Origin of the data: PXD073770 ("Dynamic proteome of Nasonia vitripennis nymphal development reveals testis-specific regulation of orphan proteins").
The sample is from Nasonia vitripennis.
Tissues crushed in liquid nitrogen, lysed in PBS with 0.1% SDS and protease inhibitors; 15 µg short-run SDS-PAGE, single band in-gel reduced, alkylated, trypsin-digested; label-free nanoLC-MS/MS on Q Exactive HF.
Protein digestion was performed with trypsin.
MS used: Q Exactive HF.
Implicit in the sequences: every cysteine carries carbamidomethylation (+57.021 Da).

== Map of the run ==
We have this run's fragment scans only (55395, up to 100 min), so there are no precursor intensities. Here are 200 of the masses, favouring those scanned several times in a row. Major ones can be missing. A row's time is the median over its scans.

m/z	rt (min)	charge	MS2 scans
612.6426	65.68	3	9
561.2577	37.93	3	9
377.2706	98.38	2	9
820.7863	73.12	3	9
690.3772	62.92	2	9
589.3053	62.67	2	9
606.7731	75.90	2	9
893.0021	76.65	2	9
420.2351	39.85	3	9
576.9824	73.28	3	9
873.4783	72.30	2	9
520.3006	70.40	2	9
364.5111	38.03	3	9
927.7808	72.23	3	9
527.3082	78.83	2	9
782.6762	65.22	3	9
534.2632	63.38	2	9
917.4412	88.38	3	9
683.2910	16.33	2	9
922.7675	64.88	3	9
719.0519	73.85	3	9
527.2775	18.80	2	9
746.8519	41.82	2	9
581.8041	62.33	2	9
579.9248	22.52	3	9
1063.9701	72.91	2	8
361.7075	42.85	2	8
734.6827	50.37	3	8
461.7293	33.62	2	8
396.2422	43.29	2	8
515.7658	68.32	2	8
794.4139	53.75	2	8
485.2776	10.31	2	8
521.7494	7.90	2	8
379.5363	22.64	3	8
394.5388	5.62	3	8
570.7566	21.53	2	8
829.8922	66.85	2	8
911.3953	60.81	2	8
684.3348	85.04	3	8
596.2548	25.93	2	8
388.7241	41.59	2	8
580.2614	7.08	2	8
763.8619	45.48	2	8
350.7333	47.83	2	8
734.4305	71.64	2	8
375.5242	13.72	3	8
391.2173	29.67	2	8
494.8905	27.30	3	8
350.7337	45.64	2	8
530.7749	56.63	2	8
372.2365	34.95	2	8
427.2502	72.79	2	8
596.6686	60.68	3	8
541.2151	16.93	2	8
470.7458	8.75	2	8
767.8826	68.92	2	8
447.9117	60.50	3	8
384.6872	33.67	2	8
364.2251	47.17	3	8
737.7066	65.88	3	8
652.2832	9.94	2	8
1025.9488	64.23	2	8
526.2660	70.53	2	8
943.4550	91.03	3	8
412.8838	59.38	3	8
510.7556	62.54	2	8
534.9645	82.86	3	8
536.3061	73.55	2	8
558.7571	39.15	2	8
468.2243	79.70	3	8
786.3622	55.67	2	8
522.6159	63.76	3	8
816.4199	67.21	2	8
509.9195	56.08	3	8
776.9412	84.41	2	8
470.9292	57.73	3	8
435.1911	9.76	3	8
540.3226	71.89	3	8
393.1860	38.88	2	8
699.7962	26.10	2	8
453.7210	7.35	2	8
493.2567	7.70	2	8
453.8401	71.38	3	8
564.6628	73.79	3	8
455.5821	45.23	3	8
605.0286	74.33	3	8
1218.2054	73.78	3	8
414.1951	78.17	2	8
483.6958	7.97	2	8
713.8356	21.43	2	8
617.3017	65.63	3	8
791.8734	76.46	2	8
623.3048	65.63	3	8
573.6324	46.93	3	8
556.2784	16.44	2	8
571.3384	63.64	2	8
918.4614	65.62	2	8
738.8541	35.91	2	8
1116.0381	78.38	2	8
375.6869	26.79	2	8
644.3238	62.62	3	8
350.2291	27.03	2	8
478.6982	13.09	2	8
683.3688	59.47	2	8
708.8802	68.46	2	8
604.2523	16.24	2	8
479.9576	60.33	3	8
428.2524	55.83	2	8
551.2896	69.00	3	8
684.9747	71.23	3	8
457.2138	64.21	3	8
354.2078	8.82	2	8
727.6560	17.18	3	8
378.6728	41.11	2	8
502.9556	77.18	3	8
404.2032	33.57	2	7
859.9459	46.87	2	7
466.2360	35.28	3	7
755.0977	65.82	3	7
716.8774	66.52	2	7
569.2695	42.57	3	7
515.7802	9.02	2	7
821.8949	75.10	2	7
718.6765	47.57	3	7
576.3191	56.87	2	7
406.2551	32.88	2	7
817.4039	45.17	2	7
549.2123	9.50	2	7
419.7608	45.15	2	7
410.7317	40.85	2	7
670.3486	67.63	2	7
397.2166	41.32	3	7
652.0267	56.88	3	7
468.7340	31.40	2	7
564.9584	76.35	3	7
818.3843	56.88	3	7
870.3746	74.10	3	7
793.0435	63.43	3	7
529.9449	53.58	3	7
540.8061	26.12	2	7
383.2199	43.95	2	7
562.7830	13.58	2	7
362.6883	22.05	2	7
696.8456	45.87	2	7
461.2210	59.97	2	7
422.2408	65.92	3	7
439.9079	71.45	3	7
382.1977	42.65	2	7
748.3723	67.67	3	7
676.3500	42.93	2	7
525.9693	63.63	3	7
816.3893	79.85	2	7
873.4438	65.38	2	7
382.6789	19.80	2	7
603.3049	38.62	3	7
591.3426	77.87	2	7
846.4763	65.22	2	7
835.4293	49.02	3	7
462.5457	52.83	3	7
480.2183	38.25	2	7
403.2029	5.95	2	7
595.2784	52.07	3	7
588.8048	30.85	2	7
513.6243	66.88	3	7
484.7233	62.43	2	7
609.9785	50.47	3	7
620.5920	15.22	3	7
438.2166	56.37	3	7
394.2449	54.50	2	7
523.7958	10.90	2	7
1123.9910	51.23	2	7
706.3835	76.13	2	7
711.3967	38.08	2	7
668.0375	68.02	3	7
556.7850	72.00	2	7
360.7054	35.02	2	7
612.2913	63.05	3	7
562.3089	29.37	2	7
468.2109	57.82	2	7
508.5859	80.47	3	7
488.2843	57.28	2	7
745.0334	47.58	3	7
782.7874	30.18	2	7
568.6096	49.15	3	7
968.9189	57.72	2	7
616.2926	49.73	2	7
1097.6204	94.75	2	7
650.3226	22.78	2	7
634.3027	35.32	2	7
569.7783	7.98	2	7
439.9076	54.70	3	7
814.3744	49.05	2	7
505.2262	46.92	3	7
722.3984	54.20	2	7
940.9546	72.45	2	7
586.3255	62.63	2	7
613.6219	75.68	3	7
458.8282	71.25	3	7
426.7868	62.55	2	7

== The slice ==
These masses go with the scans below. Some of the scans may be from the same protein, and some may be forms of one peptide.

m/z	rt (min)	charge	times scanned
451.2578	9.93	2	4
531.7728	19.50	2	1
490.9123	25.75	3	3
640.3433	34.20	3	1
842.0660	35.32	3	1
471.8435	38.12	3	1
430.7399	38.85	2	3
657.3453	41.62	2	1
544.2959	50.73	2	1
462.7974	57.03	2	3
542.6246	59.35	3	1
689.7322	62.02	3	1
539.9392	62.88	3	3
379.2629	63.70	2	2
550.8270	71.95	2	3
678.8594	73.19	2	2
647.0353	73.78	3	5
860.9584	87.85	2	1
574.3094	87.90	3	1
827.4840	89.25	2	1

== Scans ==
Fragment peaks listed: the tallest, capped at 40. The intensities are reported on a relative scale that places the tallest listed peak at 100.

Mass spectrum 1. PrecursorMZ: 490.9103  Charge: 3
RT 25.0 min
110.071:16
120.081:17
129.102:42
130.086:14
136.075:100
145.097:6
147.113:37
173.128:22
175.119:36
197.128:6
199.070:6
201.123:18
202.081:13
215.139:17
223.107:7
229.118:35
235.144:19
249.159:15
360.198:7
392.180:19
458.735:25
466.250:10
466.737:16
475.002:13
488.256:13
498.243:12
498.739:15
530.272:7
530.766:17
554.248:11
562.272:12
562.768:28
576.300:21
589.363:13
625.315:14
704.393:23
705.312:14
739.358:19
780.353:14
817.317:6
Peak assignments: {"y1 +R": 175.119, "y3 +GQ": 360.198, "y4 +Q": 488.256, "y5 +H": 625.315, "y8-NH3++": 498.739, "y9-NH3++": 562.768, "b2-H2O": 199.070, "H immonium": 110.071}
First choice: ESLQQM(+15.99)LHQGQR 90%
Source protein: Lon protease homolog, mitochondrial (A0A7M7HJG2)

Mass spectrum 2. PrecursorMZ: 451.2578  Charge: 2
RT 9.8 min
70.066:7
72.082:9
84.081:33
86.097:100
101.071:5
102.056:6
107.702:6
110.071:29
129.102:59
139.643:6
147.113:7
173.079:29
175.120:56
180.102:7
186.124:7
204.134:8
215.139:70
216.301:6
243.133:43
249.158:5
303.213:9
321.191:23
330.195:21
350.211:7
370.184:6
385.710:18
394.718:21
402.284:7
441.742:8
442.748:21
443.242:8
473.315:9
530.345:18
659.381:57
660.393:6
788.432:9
Peak assignments: {"y1 +R": 175.120, "y2 +K": 303.213, "y3 +V": 402.284, "y4 +Q": 530.345, "y5 +E": 659.381, "y5++": 330.195, "y6 +E": 788.432, "y6++": 394.718, "b2 +LE": 243.133, "y5-H2O++": 321.191, "y6-H2O++": 385.710, "a2": 215.139, "precursor-NH3++": 442.748, "V immonium": 72.082, "K-NH3 immonium": 84.081, "L/I immonium": 86.097, "Q immonium": 101.071, "E immonium": 102.056}
First choice: LEEQVKR 98%
Source protein: glutathione transferase (A0A7M6UDH8)

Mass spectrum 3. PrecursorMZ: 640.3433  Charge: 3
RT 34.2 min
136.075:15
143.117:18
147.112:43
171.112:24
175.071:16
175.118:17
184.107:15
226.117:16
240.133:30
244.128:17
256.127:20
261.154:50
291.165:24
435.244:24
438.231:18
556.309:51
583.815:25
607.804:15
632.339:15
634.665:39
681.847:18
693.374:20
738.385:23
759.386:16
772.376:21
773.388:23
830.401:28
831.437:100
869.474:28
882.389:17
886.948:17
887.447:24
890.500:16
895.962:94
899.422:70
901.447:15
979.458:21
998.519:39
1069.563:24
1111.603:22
Peak assignments: {"y1 +K": 147.112, "y2 +N": 261.154, "y8": 979.458, "y11++ +QVR": 681.847, "y12++ +L": 738.385, "y14++ +SV": 831.437, "y15++ +E": 895.962, "b12++": 693.374, "b13++ +C": 773.388, "b15++ +IN": 886.948, "y2-NH3": 244.128, "y15-NH3++": 887.447, "b2-H2O": 240.133, "precursor-NH3+++": 634.665, "Y immonium": 136.075}
First choice: KESVLQVRPAYNCINK 99%
Source protein: Uncharacterized protein (A0A7M7HE15)

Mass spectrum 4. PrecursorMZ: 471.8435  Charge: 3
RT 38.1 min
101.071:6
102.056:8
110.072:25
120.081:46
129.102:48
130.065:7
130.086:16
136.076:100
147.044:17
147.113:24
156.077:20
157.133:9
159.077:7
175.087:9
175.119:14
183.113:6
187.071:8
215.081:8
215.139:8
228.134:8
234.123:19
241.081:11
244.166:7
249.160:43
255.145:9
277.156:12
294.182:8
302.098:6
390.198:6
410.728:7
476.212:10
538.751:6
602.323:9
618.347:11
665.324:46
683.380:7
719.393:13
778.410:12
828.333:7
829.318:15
Peak assignments: none
First choice: no reliable match

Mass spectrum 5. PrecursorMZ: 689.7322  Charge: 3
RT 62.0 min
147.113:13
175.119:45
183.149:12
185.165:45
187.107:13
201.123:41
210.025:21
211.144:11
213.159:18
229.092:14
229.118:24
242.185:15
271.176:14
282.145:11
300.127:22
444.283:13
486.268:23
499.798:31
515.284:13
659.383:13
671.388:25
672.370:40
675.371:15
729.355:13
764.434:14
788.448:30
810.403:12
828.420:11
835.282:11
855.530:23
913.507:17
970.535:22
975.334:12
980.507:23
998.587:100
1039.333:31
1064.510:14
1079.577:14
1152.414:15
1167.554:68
Peak assignments: {"y1 +K": 147.113, "y6": 675.371, "y7 +L": 788.448, "y9 +PI": 998.587, "y9++": 499.798, "y17++": 913.507, "b2 +IK": 242.185, "b9": 970.535}
First choice: IKPTTPFGQVPILEVDGKK 90%
Source protein: glutathione transferase (A0A7M6UDH8)

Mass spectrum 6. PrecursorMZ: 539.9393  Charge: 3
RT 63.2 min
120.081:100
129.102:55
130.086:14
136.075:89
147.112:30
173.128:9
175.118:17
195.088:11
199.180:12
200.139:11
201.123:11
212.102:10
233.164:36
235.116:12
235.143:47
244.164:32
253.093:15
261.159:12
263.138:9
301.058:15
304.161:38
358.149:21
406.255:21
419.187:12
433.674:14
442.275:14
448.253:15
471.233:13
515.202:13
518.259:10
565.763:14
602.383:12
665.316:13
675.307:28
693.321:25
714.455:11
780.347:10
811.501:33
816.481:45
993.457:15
Peak assignments: {"y1 +R": 175.118, "y2 +E": 304.161, "y3 +D": 419.187, "y4 +V": 518.259, "y5 +F": 665.316, "y6 +D": 780.347, "y9 +GGV": 993.457, "y10++ +H": 565.763, "b2 +FL": 261.159, "a2": 233.164, "F immonium": 120.081}
First choice: FLLNHGGVDFVDER 99%
Source protein: glutathione transferase (A0A7M6UDH8)

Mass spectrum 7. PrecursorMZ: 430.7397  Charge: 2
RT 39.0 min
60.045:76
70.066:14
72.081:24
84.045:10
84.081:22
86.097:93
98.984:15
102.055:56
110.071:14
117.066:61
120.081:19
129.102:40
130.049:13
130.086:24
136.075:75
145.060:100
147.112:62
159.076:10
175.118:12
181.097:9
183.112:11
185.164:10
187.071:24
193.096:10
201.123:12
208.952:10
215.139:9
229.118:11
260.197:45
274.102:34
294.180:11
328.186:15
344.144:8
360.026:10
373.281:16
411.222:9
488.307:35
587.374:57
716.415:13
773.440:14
Peak assignments: {"y1 +K": 147.112, "y2 +L": 260.197, "y3 +I": 373.281, "y4 +D": 488.307, "y5 +V": 587.374, "y6 +E": 716.415, "y7 +G": 773.440, "b2 +SG": 145.060, "b3 +E": 274.102, "y1-H2O": 129.102, "y1-NH3": 130.086, "a1": 60.045, "a2": 117.066, "internal GE-CO": 159.076, "internal GE": 187.071, "internal EV-CO": 201.123, "internal EV": 229.118, "internal VDI": 328.186, "internal EVD": 344.144, "V immonium": 72.081, "E-H2O immonium": 84.045, "K-NH3 immonium": 84.081, "L/I immonium": 86.097, "E immonium": 102.055}
First choice: SGEVDILK 99%
Source protein: glutathione transferase (A0A7M6UDH8)

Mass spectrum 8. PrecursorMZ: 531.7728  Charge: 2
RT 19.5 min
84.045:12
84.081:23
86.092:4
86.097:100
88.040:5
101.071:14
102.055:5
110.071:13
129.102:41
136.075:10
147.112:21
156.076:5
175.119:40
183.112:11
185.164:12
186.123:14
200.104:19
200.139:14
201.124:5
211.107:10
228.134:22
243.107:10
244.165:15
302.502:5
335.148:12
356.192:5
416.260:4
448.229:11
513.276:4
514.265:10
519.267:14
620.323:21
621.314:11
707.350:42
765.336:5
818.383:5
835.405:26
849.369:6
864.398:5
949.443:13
Peak assignments: {"y1 +R": 175.119, "y2 +C": 335.148, "y3 +I": 448.229, "y4 +A": 519.267, "y5 +T": 620.323, "y6 +S": 707.350, "y7 +Q": 835.405, "y8 +N": 949.443, "b2 +IN": 228.134, "b3 +Q": 356.192, "y7-NH3": 818.383, "b2-NH3": 211.107, "a2": 200.139, "internal NQ": 243.107, "Q-NH3 immonium": 84.045, "L/I immonium": 86.097, "Q immonium": 101.071}
First choice: INQSTAICR 99%
Source protein: glutathione transferase (A0A7M6UDH8)

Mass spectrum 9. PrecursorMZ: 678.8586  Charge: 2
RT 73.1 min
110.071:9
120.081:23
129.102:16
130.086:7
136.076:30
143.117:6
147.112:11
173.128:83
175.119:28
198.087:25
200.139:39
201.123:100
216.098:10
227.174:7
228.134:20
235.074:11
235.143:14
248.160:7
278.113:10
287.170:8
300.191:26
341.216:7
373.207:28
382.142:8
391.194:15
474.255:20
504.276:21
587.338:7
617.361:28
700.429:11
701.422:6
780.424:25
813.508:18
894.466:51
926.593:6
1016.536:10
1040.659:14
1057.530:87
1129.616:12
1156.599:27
Peak assignments: {"y1 +R": 175.119, "y3 +TD": 391.194, "y4 +L": 504.276, "y5 +L": 617.361, "y6 +Y": 780.424, "y7 +N": 894.466, "y8 +Y": 1057.530, "y9 +V": 1156.599, "b2 +SL": 201.123, "b3 +V": 300.191, "a2": 173.128, "internal LL": 227.174, "internal YN": 278.113, "Y immonium": 136.076}
First choice: SLVYNYLLTDR 99%
Source protein: Uncharacterized protein (A0A7M7HE15)
Likely interfering peptide: GSAVNILLITPEK (2+, m/z 677.90): y1 147.112, b3 216.098, y3 373.207, y4 474.255, y5 587.338, y7 813.508, y8 926.593

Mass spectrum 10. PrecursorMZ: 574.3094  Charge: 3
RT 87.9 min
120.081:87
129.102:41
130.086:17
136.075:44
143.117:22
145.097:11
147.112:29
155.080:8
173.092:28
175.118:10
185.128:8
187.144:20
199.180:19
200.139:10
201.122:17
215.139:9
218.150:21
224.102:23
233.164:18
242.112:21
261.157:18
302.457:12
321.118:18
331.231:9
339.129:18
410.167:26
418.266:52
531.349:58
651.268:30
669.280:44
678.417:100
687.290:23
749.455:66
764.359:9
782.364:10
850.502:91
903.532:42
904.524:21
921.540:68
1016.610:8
Peak assignments: {"y1 +K": 147.112, "y2 +A": 218.150, "y3 +L": 331.231, "y4 +S": 418.266, "y5 +L": 531.349, "y6 +F": 678.417, "y7 +A": 749.455, "y8 +T": 850.502, "y9 +A": 921.540, "b8": 687.290, "y1-H2O": 129.102, "y1-NH3": 130.086, "y2-H2O": 200.139, "y2-NH3": 201.122, "y9-H2O": 903.532, "y10-H2O": 1016.610, "b4-H2O": 339.129, "b5-H2O": 410.167, "b8-H2O": 669.280, "b9-H2O": 782.364, "a3": 242.112, "internal AT-CO": 145.097, "internal GP": 155.080, "internal AT": 173.092, "internal IA": 185.128, "internal TI-CO": 187.144, "internal TI": 215.139, "internal FL-CO": 233.164, "internal FL": 261.157, "F immonium": 120.081}
First choice: DGPSAGTTIATAFLSLAK 99%
Source protein: Lon protease homolog, mitochondrial (A0A7M7HJG2)

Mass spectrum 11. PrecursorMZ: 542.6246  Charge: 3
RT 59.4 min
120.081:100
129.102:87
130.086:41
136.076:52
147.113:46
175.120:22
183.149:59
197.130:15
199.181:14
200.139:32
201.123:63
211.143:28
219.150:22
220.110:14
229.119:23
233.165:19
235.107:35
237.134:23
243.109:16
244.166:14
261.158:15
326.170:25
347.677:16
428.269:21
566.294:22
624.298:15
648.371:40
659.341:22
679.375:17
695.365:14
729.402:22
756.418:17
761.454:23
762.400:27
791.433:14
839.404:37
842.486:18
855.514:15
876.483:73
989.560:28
Peak assignments: {"y1 +K": 147.113, "y12++": 695.365, "b2 +VH": 237.134, "y1-H2O": 129.102, "y1-NH3": 130.086}
First choice: VHGELDELKDIMVK 60%
Source protein: Vesicle-associated membrane protein 7 (A0A7M7H219), if the peptide is right

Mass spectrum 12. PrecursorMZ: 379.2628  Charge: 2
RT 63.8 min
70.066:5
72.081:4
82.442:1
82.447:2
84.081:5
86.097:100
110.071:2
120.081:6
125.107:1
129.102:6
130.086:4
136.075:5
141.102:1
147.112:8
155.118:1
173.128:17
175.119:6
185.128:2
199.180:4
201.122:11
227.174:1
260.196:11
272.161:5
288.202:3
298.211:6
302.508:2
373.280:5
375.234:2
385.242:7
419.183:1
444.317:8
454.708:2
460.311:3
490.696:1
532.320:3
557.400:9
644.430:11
Peak assignments: {"y1 +K": 147.112, "y2 +L": 260.196, "y3 +L": 373.280, "y4 +A": 444.317, "y5 +L": 557.400, "y6 +S": 644.430, "b2 +LS": 201.122, "b4 +LA": 385.242, "y1-H2O": 129.102, "y1-NH3": 130.086, "a2": 173.128, "internal LA": 185.128, "internal LL-CO": 199.180, "internal LL": 227.174, "internal SLA": 272.161, "internal LAL": 298.211, "K-NH3 immonium": 84.081, "L/I immonium": 86.097}
First choice: LSLALLK 99%
Source protein: Lon protease homolog, mitochondrial (A0A7M7HJG2)

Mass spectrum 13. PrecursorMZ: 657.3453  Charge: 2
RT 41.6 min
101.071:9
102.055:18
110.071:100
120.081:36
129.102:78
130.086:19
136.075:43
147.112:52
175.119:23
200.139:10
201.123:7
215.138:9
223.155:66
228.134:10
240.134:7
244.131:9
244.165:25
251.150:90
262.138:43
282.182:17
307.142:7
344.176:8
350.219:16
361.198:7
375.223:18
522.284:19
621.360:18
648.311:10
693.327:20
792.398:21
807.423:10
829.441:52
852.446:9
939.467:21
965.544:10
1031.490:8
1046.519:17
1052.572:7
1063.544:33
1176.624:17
Peak assignments: {"y1 +K": 147.112, "y2 +D": 262.138, "y3 +L": 375.223, "y5 +VF": 621.360, "y7 +AD": 807.423, "y9 +QQ": 1063.544, "y10 +L": 1176.624, "b2 +HL": 251.150, "b6": 693.327, "b7 +V": 792.398, "b8 +F": 939.467, "y1-H2O": 129.102, "y1-NH3": 130.086, "y2-H2O": 244.131, "y9-NH3": 1046.519, "b3-H2O": 361.198, "a2": 223.155, "Q immonium": 101.071, "H immonium": 110.071, "F immonium": 120.081}
First choice: HLQQADVFLDK 99%
Source protein: Uncharacterized protein (A0A7M7HE15)

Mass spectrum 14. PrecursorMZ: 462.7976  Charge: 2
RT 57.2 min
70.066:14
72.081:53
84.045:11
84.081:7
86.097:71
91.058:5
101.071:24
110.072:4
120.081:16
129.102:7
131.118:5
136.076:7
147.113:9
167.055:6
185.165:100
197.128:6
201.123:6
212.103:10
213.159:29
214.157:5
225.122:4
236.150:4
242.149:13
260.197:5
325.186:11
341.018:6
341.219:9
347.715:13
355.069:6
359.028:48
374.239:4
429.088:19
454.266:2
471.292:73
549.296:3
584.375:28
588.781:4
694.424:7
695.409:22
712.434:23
Peak assignments: {"y1 +K": 147.113, "y2 +I": 260.197, "y3 +N": 374.239, "y4 +P": 471.292, "y4++": 236.150, "y5 +L": 584.375, "y6 +Q": 712.434, "b2 +VL": 213.159, "b3 +Q": 341.219, "y1-H2O": 129.102, "y4-NH3": 454.266, "y6-NH3": 695.409, "a2": 185.165, "internal PN": 212.103, "internal LQ": 242.149, "internal LPN": 325.186, "P immonium": 70.066, "V immonium": 72.081, "Q-NH3 immonium": 84.045, "K-NH3 immonium": 84.081, "L/I immonium": 86.097, "Q immonium": 101.071}
First choice: VLQLPNIK 99%
Source protein: glutathione transferase (A0A7M6UDH8)

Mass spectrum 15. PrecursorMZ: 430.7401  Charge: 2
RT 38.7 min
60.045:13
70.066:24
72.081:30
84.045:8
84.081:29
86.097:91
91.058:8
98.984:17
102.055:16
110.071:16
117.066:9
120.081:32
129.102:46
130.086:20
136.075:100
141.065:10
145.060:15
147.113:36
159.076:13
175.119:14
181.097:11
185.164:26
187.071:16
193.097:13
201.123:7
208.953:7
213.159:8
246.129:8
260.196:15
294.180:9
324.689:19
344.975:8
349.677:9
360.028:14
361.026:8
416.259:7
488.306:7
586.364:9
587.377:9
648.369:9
Same precursor as scan 7 and at about the same time. Recurring here: scan 7's b2, y1, y2, y4 and y5.
Peak assignments: {"y1 +K": 147.113, "y2 +L": 260.196, "y4 +DI": 488.306, "y5 +V": 587.377, "b2 +SG": 145.060, "y1-H2O": 129.102, "y1-NH3": 130.086, "a1": 60.045, "a2": 117.066, "V immonium": 72.081, "E-H2O immonium": 84.045, "K-NH3 immonium": 84.081, "L/I immonium": 86.097, "E immonium": 102.055}
First choice: SGEVDILK 99%
Source protein: glutathione transferase (A0A7M6UDH8)

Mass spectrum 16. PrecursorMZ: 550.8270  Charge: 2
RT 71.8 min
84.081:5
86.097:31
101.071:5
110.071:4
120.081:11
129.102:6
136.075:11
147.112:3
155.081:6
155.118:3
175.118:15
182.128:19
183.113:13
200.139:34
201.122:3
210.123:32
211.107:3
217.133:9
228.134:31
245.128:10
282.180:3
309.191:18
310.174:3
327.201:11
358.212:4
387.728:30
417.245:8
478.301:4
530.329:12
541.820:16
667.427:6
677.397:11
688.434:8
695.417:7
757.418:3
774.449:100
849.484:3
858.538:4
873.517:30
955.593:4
Peak assignments: {"y1 +R": 175.118, "y3 +LE": 417.245, "y4 +I": 530.329, "y5 +F": 677.397, "y6 +P": 774.449, "y6++": 387.728, "y7 +V": 873.517, "b2 +QV": 228.134, "b3 +V": 327.201, "y6-NH3": 757.418, "b2-H2O": 210.123, "b2-NH3": 211.107, "b3-H2O": 309.191, "b3-NH3": 310.174, "a1": 101.071, "a2": 200.139, "precursor-H2O++": 541.820, "internal PF-CO": 217.133, "internal PF": 245.128, "internal PFI": 358.212, "L/I immonium": 86.097, "F immonium": 120.081}
First choice: QVVPFILER 99%
Source protein: glutathione transferase (A0A7M6UDH8)

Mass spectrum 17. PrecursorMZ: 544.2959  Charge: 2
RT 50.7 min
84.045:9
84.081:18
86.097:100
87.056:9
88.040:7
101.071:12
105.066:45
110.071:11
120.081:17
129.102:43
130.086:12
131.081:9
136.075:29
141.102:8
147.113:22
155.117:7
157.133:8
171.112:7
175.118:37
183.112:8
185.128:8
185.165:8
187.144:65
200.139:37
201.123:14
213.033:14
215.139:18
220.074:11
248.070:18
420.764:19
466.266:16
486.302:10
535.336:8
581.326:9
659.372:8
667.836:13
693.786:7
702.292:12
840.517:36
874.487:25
Peak assignments: {"y1 +K": 147.113, "y8": 840.517, "y8++": 420.764, "b2 +SC": 248.070, "y1-H2O": 129.102, "y1-NH3": 130.086, "a2": 220.074, "internal PAAVEL": 581.326, "E-H2O immonium": 84.045, "K-NH3 immonium": 84.081, "L/I immonium": 86.097}
First choice: SCPAAVELLK 60%
Source protein: Protein sel-1 homolog 1 (100116910, A0A7M7IMZ1), if the peptide is right

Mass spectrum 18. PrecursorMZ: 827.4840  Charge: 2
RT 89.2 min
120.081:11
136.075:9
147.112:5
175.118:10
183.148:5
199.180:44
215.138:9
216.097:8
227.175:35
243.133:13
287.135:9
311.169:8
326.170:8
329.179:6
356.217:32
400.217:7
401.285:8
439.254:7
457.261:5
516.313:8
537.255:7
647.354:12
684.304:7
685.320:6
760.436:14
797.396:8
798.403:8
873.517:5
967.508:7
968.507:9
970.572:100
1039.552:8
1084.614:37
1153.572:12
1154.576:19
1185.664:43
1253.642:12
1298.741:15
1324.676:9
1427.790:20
Peak assignments: {"y1 +R": 175.118, "y3 +LI": 401.285, "y4 +D": 516.313, "y5 +M": 647.354, "y6 +L": 760.436, "y7 +I": 873.517, "y8 +P": 970.572, "y9 +N": 1084.614, "y10 +T": 1185.664, "y11 +L": 1298.741, "y12 +E": 1427.790, "b2 +LI": 227.175, "b3 +E": 356.217, "a2": 199.180, "internal LT": 215.138, "internal TN": 216.097, "internal IE": 243.133, "internal LTN-H2O": 311.169, "internal LTN": 329.179, "internal IELT": 457.261}
First choice: LIELTNPILMDLIR 99%
Source protein: Lon protease homolog, mitochondrial (A0A7M7HJG2)

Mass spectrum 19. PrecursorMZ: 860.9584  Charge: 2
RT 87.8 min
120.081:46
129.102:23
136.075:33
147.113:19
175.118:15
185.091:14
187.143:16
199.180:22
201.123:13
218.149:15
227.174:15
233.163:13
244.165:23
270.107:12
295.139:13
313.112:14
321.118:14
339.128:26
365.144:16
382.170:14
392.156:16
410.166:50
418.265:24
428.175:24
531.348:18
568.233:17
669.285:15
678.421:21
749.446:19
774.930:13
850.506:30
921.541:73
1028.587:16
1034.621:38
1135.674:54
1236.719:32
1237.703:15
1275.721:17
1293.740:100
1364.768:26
The same neutral mass as scan 10, at another charge and at about the same time. The peaks in common include scan 10's y1, y2, y4, y5, y6, y7, y8 and y9.
Peak assignments: {"y1 +K": 147.113, "y2 +A": 218.149, "y4 +SL": 418.265, "y5 +L": 531.348, "y6 +F": 678.421, "y7 +A": 749.446, "y8 +T": 850.506, "y9 +A": 921.541, "y10 +I": 1034.621, "y11 +T": 1135.674, "y12 +T": 1236.719, "y13 +G": 1293.740, "y14 +A": 1364.768, "y16++ +PS": 774.930, "b3 +DGP": 270.107, "b5 +SA": 428.175, "y1-H2O": 129.102, "y2-NH3": 201.123, "y13-H2O": 1275.721, "b4-H2O": 339.128, "b5-H2O": 410.166, "b7-H2O": 568.233, "b8-H2O": 669.285, "internal PS": 185.091, "F immonium": 120.081}
First choice: DGPSAGTTIATAFLSLAK 99%
Source protein: Lon protease homolog, mitochondrial (A0A7M7HJG2)

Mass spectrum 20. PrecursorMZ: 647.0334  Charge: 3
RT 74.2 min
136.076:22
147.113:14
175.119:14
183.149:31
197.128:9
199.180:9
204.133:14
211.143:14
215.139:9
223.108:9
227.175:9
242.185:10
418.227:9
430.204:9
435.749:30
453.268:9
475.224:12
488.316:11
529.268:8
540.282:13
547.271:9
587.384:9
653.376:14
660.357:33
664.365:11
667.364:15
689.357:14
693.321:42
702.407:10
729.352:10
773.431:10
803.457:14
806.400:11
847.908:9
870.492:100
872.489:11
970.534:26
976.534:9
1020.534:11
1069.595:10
Against scan 5, the neutral mass is about 128.10 Da lighter. Shared peaks include that scan's b2, b9 and y1. Shifted by that mass, divided by the ion's charge: scan 5's y6 to 547.271 (y5 here), y7 to 660.357 (y6 here), y9 to 870.492 (y8 here), y9++ to 435.749 (y8++ here).
Peak assignments: {"y1 +K": 147.113, "y2 +G": 204.133, "y4 +VD": 418.227, "y5 +E": 547.271, "y6 +L": 660.357, "y7 +I": 773.431, "y8 +P": 870.492, "y8++": 435.749, "b2 +IK": 242.185, "b9": 970.534, "b10 +V": 1069.595, "internal PI-CO": 183.149, "internal VP": 197.128, "internal IL-CO": 199.180, "internal PI": 211.143, "internal IL": 227.175, "internal PFGQ": 430.204, "internal PILE": 453.268, "internal PILEVD": 667.364}
First choice: IKPTTPFGQVPILEVDGK 99%
Source protein: glutathione transferase (A0A7M6UDH8)

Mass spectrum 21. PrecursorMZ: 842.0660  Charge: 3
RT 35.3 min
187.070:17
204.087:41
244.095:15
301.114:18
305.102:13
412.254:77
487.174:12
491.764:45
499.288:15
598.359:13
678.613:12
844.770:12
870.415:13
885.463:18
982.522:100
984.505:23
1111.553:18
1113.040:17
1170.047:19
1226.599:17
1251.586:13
Peak assignments: {"y4": 412.254, "y5 +S": 499.288, "y6 +V": 598.359, "y9 +ATD": 885.463, "y10 +P": 982.522, "y10++": 491.764, "y11 +E": 1111.553, "y12 +D": 1226.599, "y16++": 870.415, "b2 +DA": 187.070, "b3 +G": 244.095, "b4 +G": 301.114, "b6 +GE": 487.174}
First choice: DAGGGEANLEQKQDEPATDVSPPAK 99%
Source protein: Protein sel-1 homolog 1 (100116910, A0A7M7IMZ1)

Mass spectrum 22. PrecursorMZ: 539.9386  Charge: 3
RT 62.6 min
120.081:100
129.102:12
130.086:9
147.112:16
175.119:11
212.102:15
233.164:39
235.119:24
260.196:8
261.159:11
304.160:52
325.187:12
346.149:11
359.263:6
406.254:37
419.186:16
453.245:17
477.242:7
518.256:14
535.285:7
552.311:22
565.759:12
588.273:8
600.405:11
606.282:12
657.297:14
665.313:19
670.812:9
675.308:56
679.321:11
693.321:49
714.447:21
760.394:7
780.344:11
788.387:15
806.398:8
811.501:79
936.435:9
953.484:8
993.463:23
Same precursor as scan 6. Recurring here: that scan's y1, y2, y3, y4, y5, y6, y9 and y10++.
Peak assignments: {"y1 +R": 175.119, "y2 +E": 304.160, "y3 +D": 419.186, "y4 +V": 518.256, "y5 +F": 665.313, "y6 +D": 780.344, "y8 +GV": 936.435, "y9 +G": 993.463, "y10++ +H": 565.759, "y12++ +LN": 679.321, "b2 +FL": 261.159, "b9": 953.484, "b9++": 477.242, "y12-NH3++": 670.812, "a2": 233.164, "F immonium": 120.081}
First choice: FLLNHGGVDFVDER 99%
Source protein: glutathione transferase (A0A7M6UDH8)
Likely interfering peptide: HPELESIPNLQVIK (3+, m/z 539.64): y1 147.112, b2 235.119, y2 260.196, y3 359.263, y5 600.405, b5 606.282, b6 693.321, y6 714.447, b7 806.398, y7 811.501

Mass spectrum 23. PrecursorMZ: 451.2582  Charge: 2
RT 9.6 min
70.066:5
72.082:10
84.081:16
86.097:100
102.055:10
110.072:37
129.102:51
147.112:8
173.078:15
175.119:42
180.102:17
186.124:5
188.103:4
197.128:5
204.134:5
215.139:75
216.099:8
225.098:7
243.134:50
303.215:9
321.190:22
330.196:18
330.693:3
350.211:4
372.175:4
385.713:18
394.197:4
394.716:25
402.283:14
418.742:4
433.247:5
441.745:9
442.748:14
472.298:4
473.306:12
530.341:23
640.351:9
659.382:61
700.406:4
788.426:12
The same precursor as scan 2 and at about the same time. The peaks in common include that scan's y1, y2, y3, y4, y5, y5++, y6 and y6++.
Peak assignments: {"y1 +R": 175.119, "y2 +K": 303.215, "y3 +V": 402.283, "y4 +Q": 530.341, "y5 +E": 659.382, "y5++": 330.196, "y6 +E": 788.426, "y6++": 394.716, "b2 +LE": 243.134, "b3 +E": 372.175, "y5-H2O++": 321.190, "y6-H2O++": 385.713, "a2": 215.139, "precursor-NH3++": 442.748, "V immonium": 72.082, "K-NH3 immonium": 84.081, "L/I immonium": 86.097, "E immonium": 102.055}
First choice: LEEQVKR 99%
Source protein: glutathione transferase (A0A7M6UDH8)

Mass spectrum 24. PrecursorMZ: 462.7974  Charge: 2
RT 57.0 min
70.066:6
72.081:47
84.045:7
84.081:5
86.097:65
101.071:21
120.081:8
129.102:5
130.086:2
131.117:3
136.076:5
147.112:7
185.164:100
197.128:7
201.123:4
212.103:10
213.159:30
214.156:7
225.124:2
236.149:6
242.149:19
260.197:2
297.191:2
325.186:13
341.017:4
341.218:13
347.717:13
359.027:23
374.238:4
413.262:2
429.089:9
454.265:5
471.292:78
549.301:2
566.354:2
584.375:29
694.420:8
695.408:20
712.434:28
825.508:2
The same precursor as scan 14 and at about the same time. Shared peaks include scan 14's b3, y1, y2, y3, y4, y4++, y5 and y6.
Peak assignments: {"y1 +K": 147.112, "y2 +I": 260.197, "y3 +N": 374.238, "y4 +P": 471.292, "y4++": 236.149, "y5 +L": 584.375, "y6 +Q": 712.434, "y7++ +L": 413.262, "b2 +VL": 213.159, "b3 +Q": 341.218, "y1-H2O": 129.102, "y1-NH3": 130.086, "y4-NH3": 454.265, "y6-NH3": 695.408, "a2": 185.164, "internal PN": 212.103, "internal LQ-CO": 214.156, "internal LQ": 242.149, "internal LPN": 325.186, "P immonium": 70.066, "V immonium": 72.081, "Q-NH3 immonium": 84.045, "K-NH3 immonium": 84.081, "L/I immonium": 86.097, "Q immonium": 101.071}
First choice: VLQLPNIK 99%
Source protein: glutathione transferase (A0A7M6UDH8)

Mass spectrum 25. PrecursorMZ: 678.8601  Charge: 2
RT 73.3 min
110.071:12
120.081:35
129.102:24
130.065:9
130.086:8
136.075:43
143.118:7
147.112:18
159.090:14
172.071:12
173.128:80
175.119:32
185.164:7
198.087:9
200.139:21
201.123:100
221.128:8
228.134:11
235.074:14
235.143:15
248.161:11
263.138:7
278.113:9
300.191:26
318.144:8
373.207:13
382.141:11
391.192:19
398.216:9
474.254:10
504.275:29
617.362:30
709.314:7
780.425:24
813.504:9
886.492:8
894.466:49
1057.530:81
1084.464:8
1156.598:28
The same precursor as scan 9 and at about the same time. Recurring here: that scan's y1, y3, y4, y5, y6, y7, y8 and y9.
Peak assignments: {"y1 +R": 175.119, "y3 +TD": 391.192, "y4 +L": 504.275, "y5 +L": 617.362, "y6 +Y": 780.425, "y7 +N": 894.466, "y8 +Y": 1057.530, "y9 +V": 1156.598, "b2 +SL": 201.123, "b3 +V": 300.191, "a2": 173.128, "internal VY-CO": 235.143, "internal VY": 263.138, "internal YN": 278.113, "Y immonium": 136.075}
First choice: SLVYNYLLTDR 99%
Source protein: Uncharacterized protein (A0A7M7HE15)

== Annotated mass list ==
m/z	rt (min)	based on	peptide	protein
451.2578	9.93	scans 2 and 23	LEEQVKR	glutathione transferase (A0A7M6UDH8)
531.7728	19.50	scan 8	INQSTAICR	glutathione transferase (A0A7M6UDH8)
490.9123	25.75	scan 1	ESLQQM(+15.99)LHQGQR	Lon protease homolog, mitochondrial (A0A7M7HJG2)
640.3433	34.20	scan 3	KESVLQVRPAYNCINK	Uncharacterized protein (A0A7M7HE15)
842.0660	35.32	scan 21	DAGGGEANLEQKQDEPATDVSPPAK	Protein sel-1 homolog 1 (A0A7M7IMZ1)
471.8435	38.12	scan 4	not assigned	-
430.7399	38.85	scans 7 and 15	SGEVDILK	glutathione transferase (A0A7M6UDH8)
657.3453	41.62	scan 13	HLQQADVFLDK	Uncharacterized protein (A0A7M7HE15)
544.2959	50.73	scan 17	SCPAAVELLK (uncertain)	Protein sel-1 homolog 1 (A0A7M7IMZ1), if the peptide is right
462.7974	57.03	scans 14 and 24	VLQLPNIK	glutathione transferase (A0A7M6UDH8)
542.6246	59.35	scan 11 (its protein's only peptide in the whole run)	VHGELDELKDIMVK (uncertain)	Vesicle-associated membrane protein 7 (A0A7M7H219), if the peptide is right (rests on one peptide)
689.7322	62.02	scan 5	IKPTTPFGQVPILEVDGKK	glutathione transferase (A0A7M6UDH8)
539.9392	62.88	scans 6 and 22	FLLNHGGVDFVDER	glutathione transferase (A0A7M6UDH8)
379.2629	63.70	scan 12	LSLALLK	Lon protease homolog, mitochondrial (A0A7M7HJG2)
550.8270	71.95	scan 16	QVVPFILER	glutathione transferase (A0A7M6UDH8)
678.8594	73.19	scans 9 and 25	SLVYNYLLTDR	Uncharacterized protein (A0A7M7HE15)
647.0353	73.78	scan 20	IKPTTPFGQVPILEVDGK	glutathione transferase (A0A7M6UDH8)
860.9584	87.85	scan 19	DGPSAGTTIATAFLSLAK	Lon protease homolog, mitochondrial (A0A7M7HJG2)
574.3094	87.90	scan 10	DGPSAGTTIATAFLSLAK	Lon protease homolog, mitochondrial (A0A7M7HJG2)
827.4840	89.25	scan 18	LIELTNPILMDLIR	Lon protease homolog, mitochondrial (A0A7M7HJG2)

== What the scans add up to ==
- Scans 1, 10, 12, 18 and 19: 4 peptides of Lon protease homolog, mitochondrial (A0A7M7HJG2). These scans cover residues 130-143, 355-366, 404-410 and 893-910 of its 1018 residues.
- Scans 2, 5, 6, 7, 8, 14, 15, 16, 20, 22, 23 and 24: 8 peptides of glutathione transferase (A0A7M6UDH8). These scans cover residues 20-33, 42-69, 123-138, 166-173 and 185-192 of its 203 residues.
- Scans 3, 9, 13 and 25: 3 peptides of Uncharacterized protein (A0A7M7HE15). These scans cover residues 19-29 and 87-113 of its 166 residues.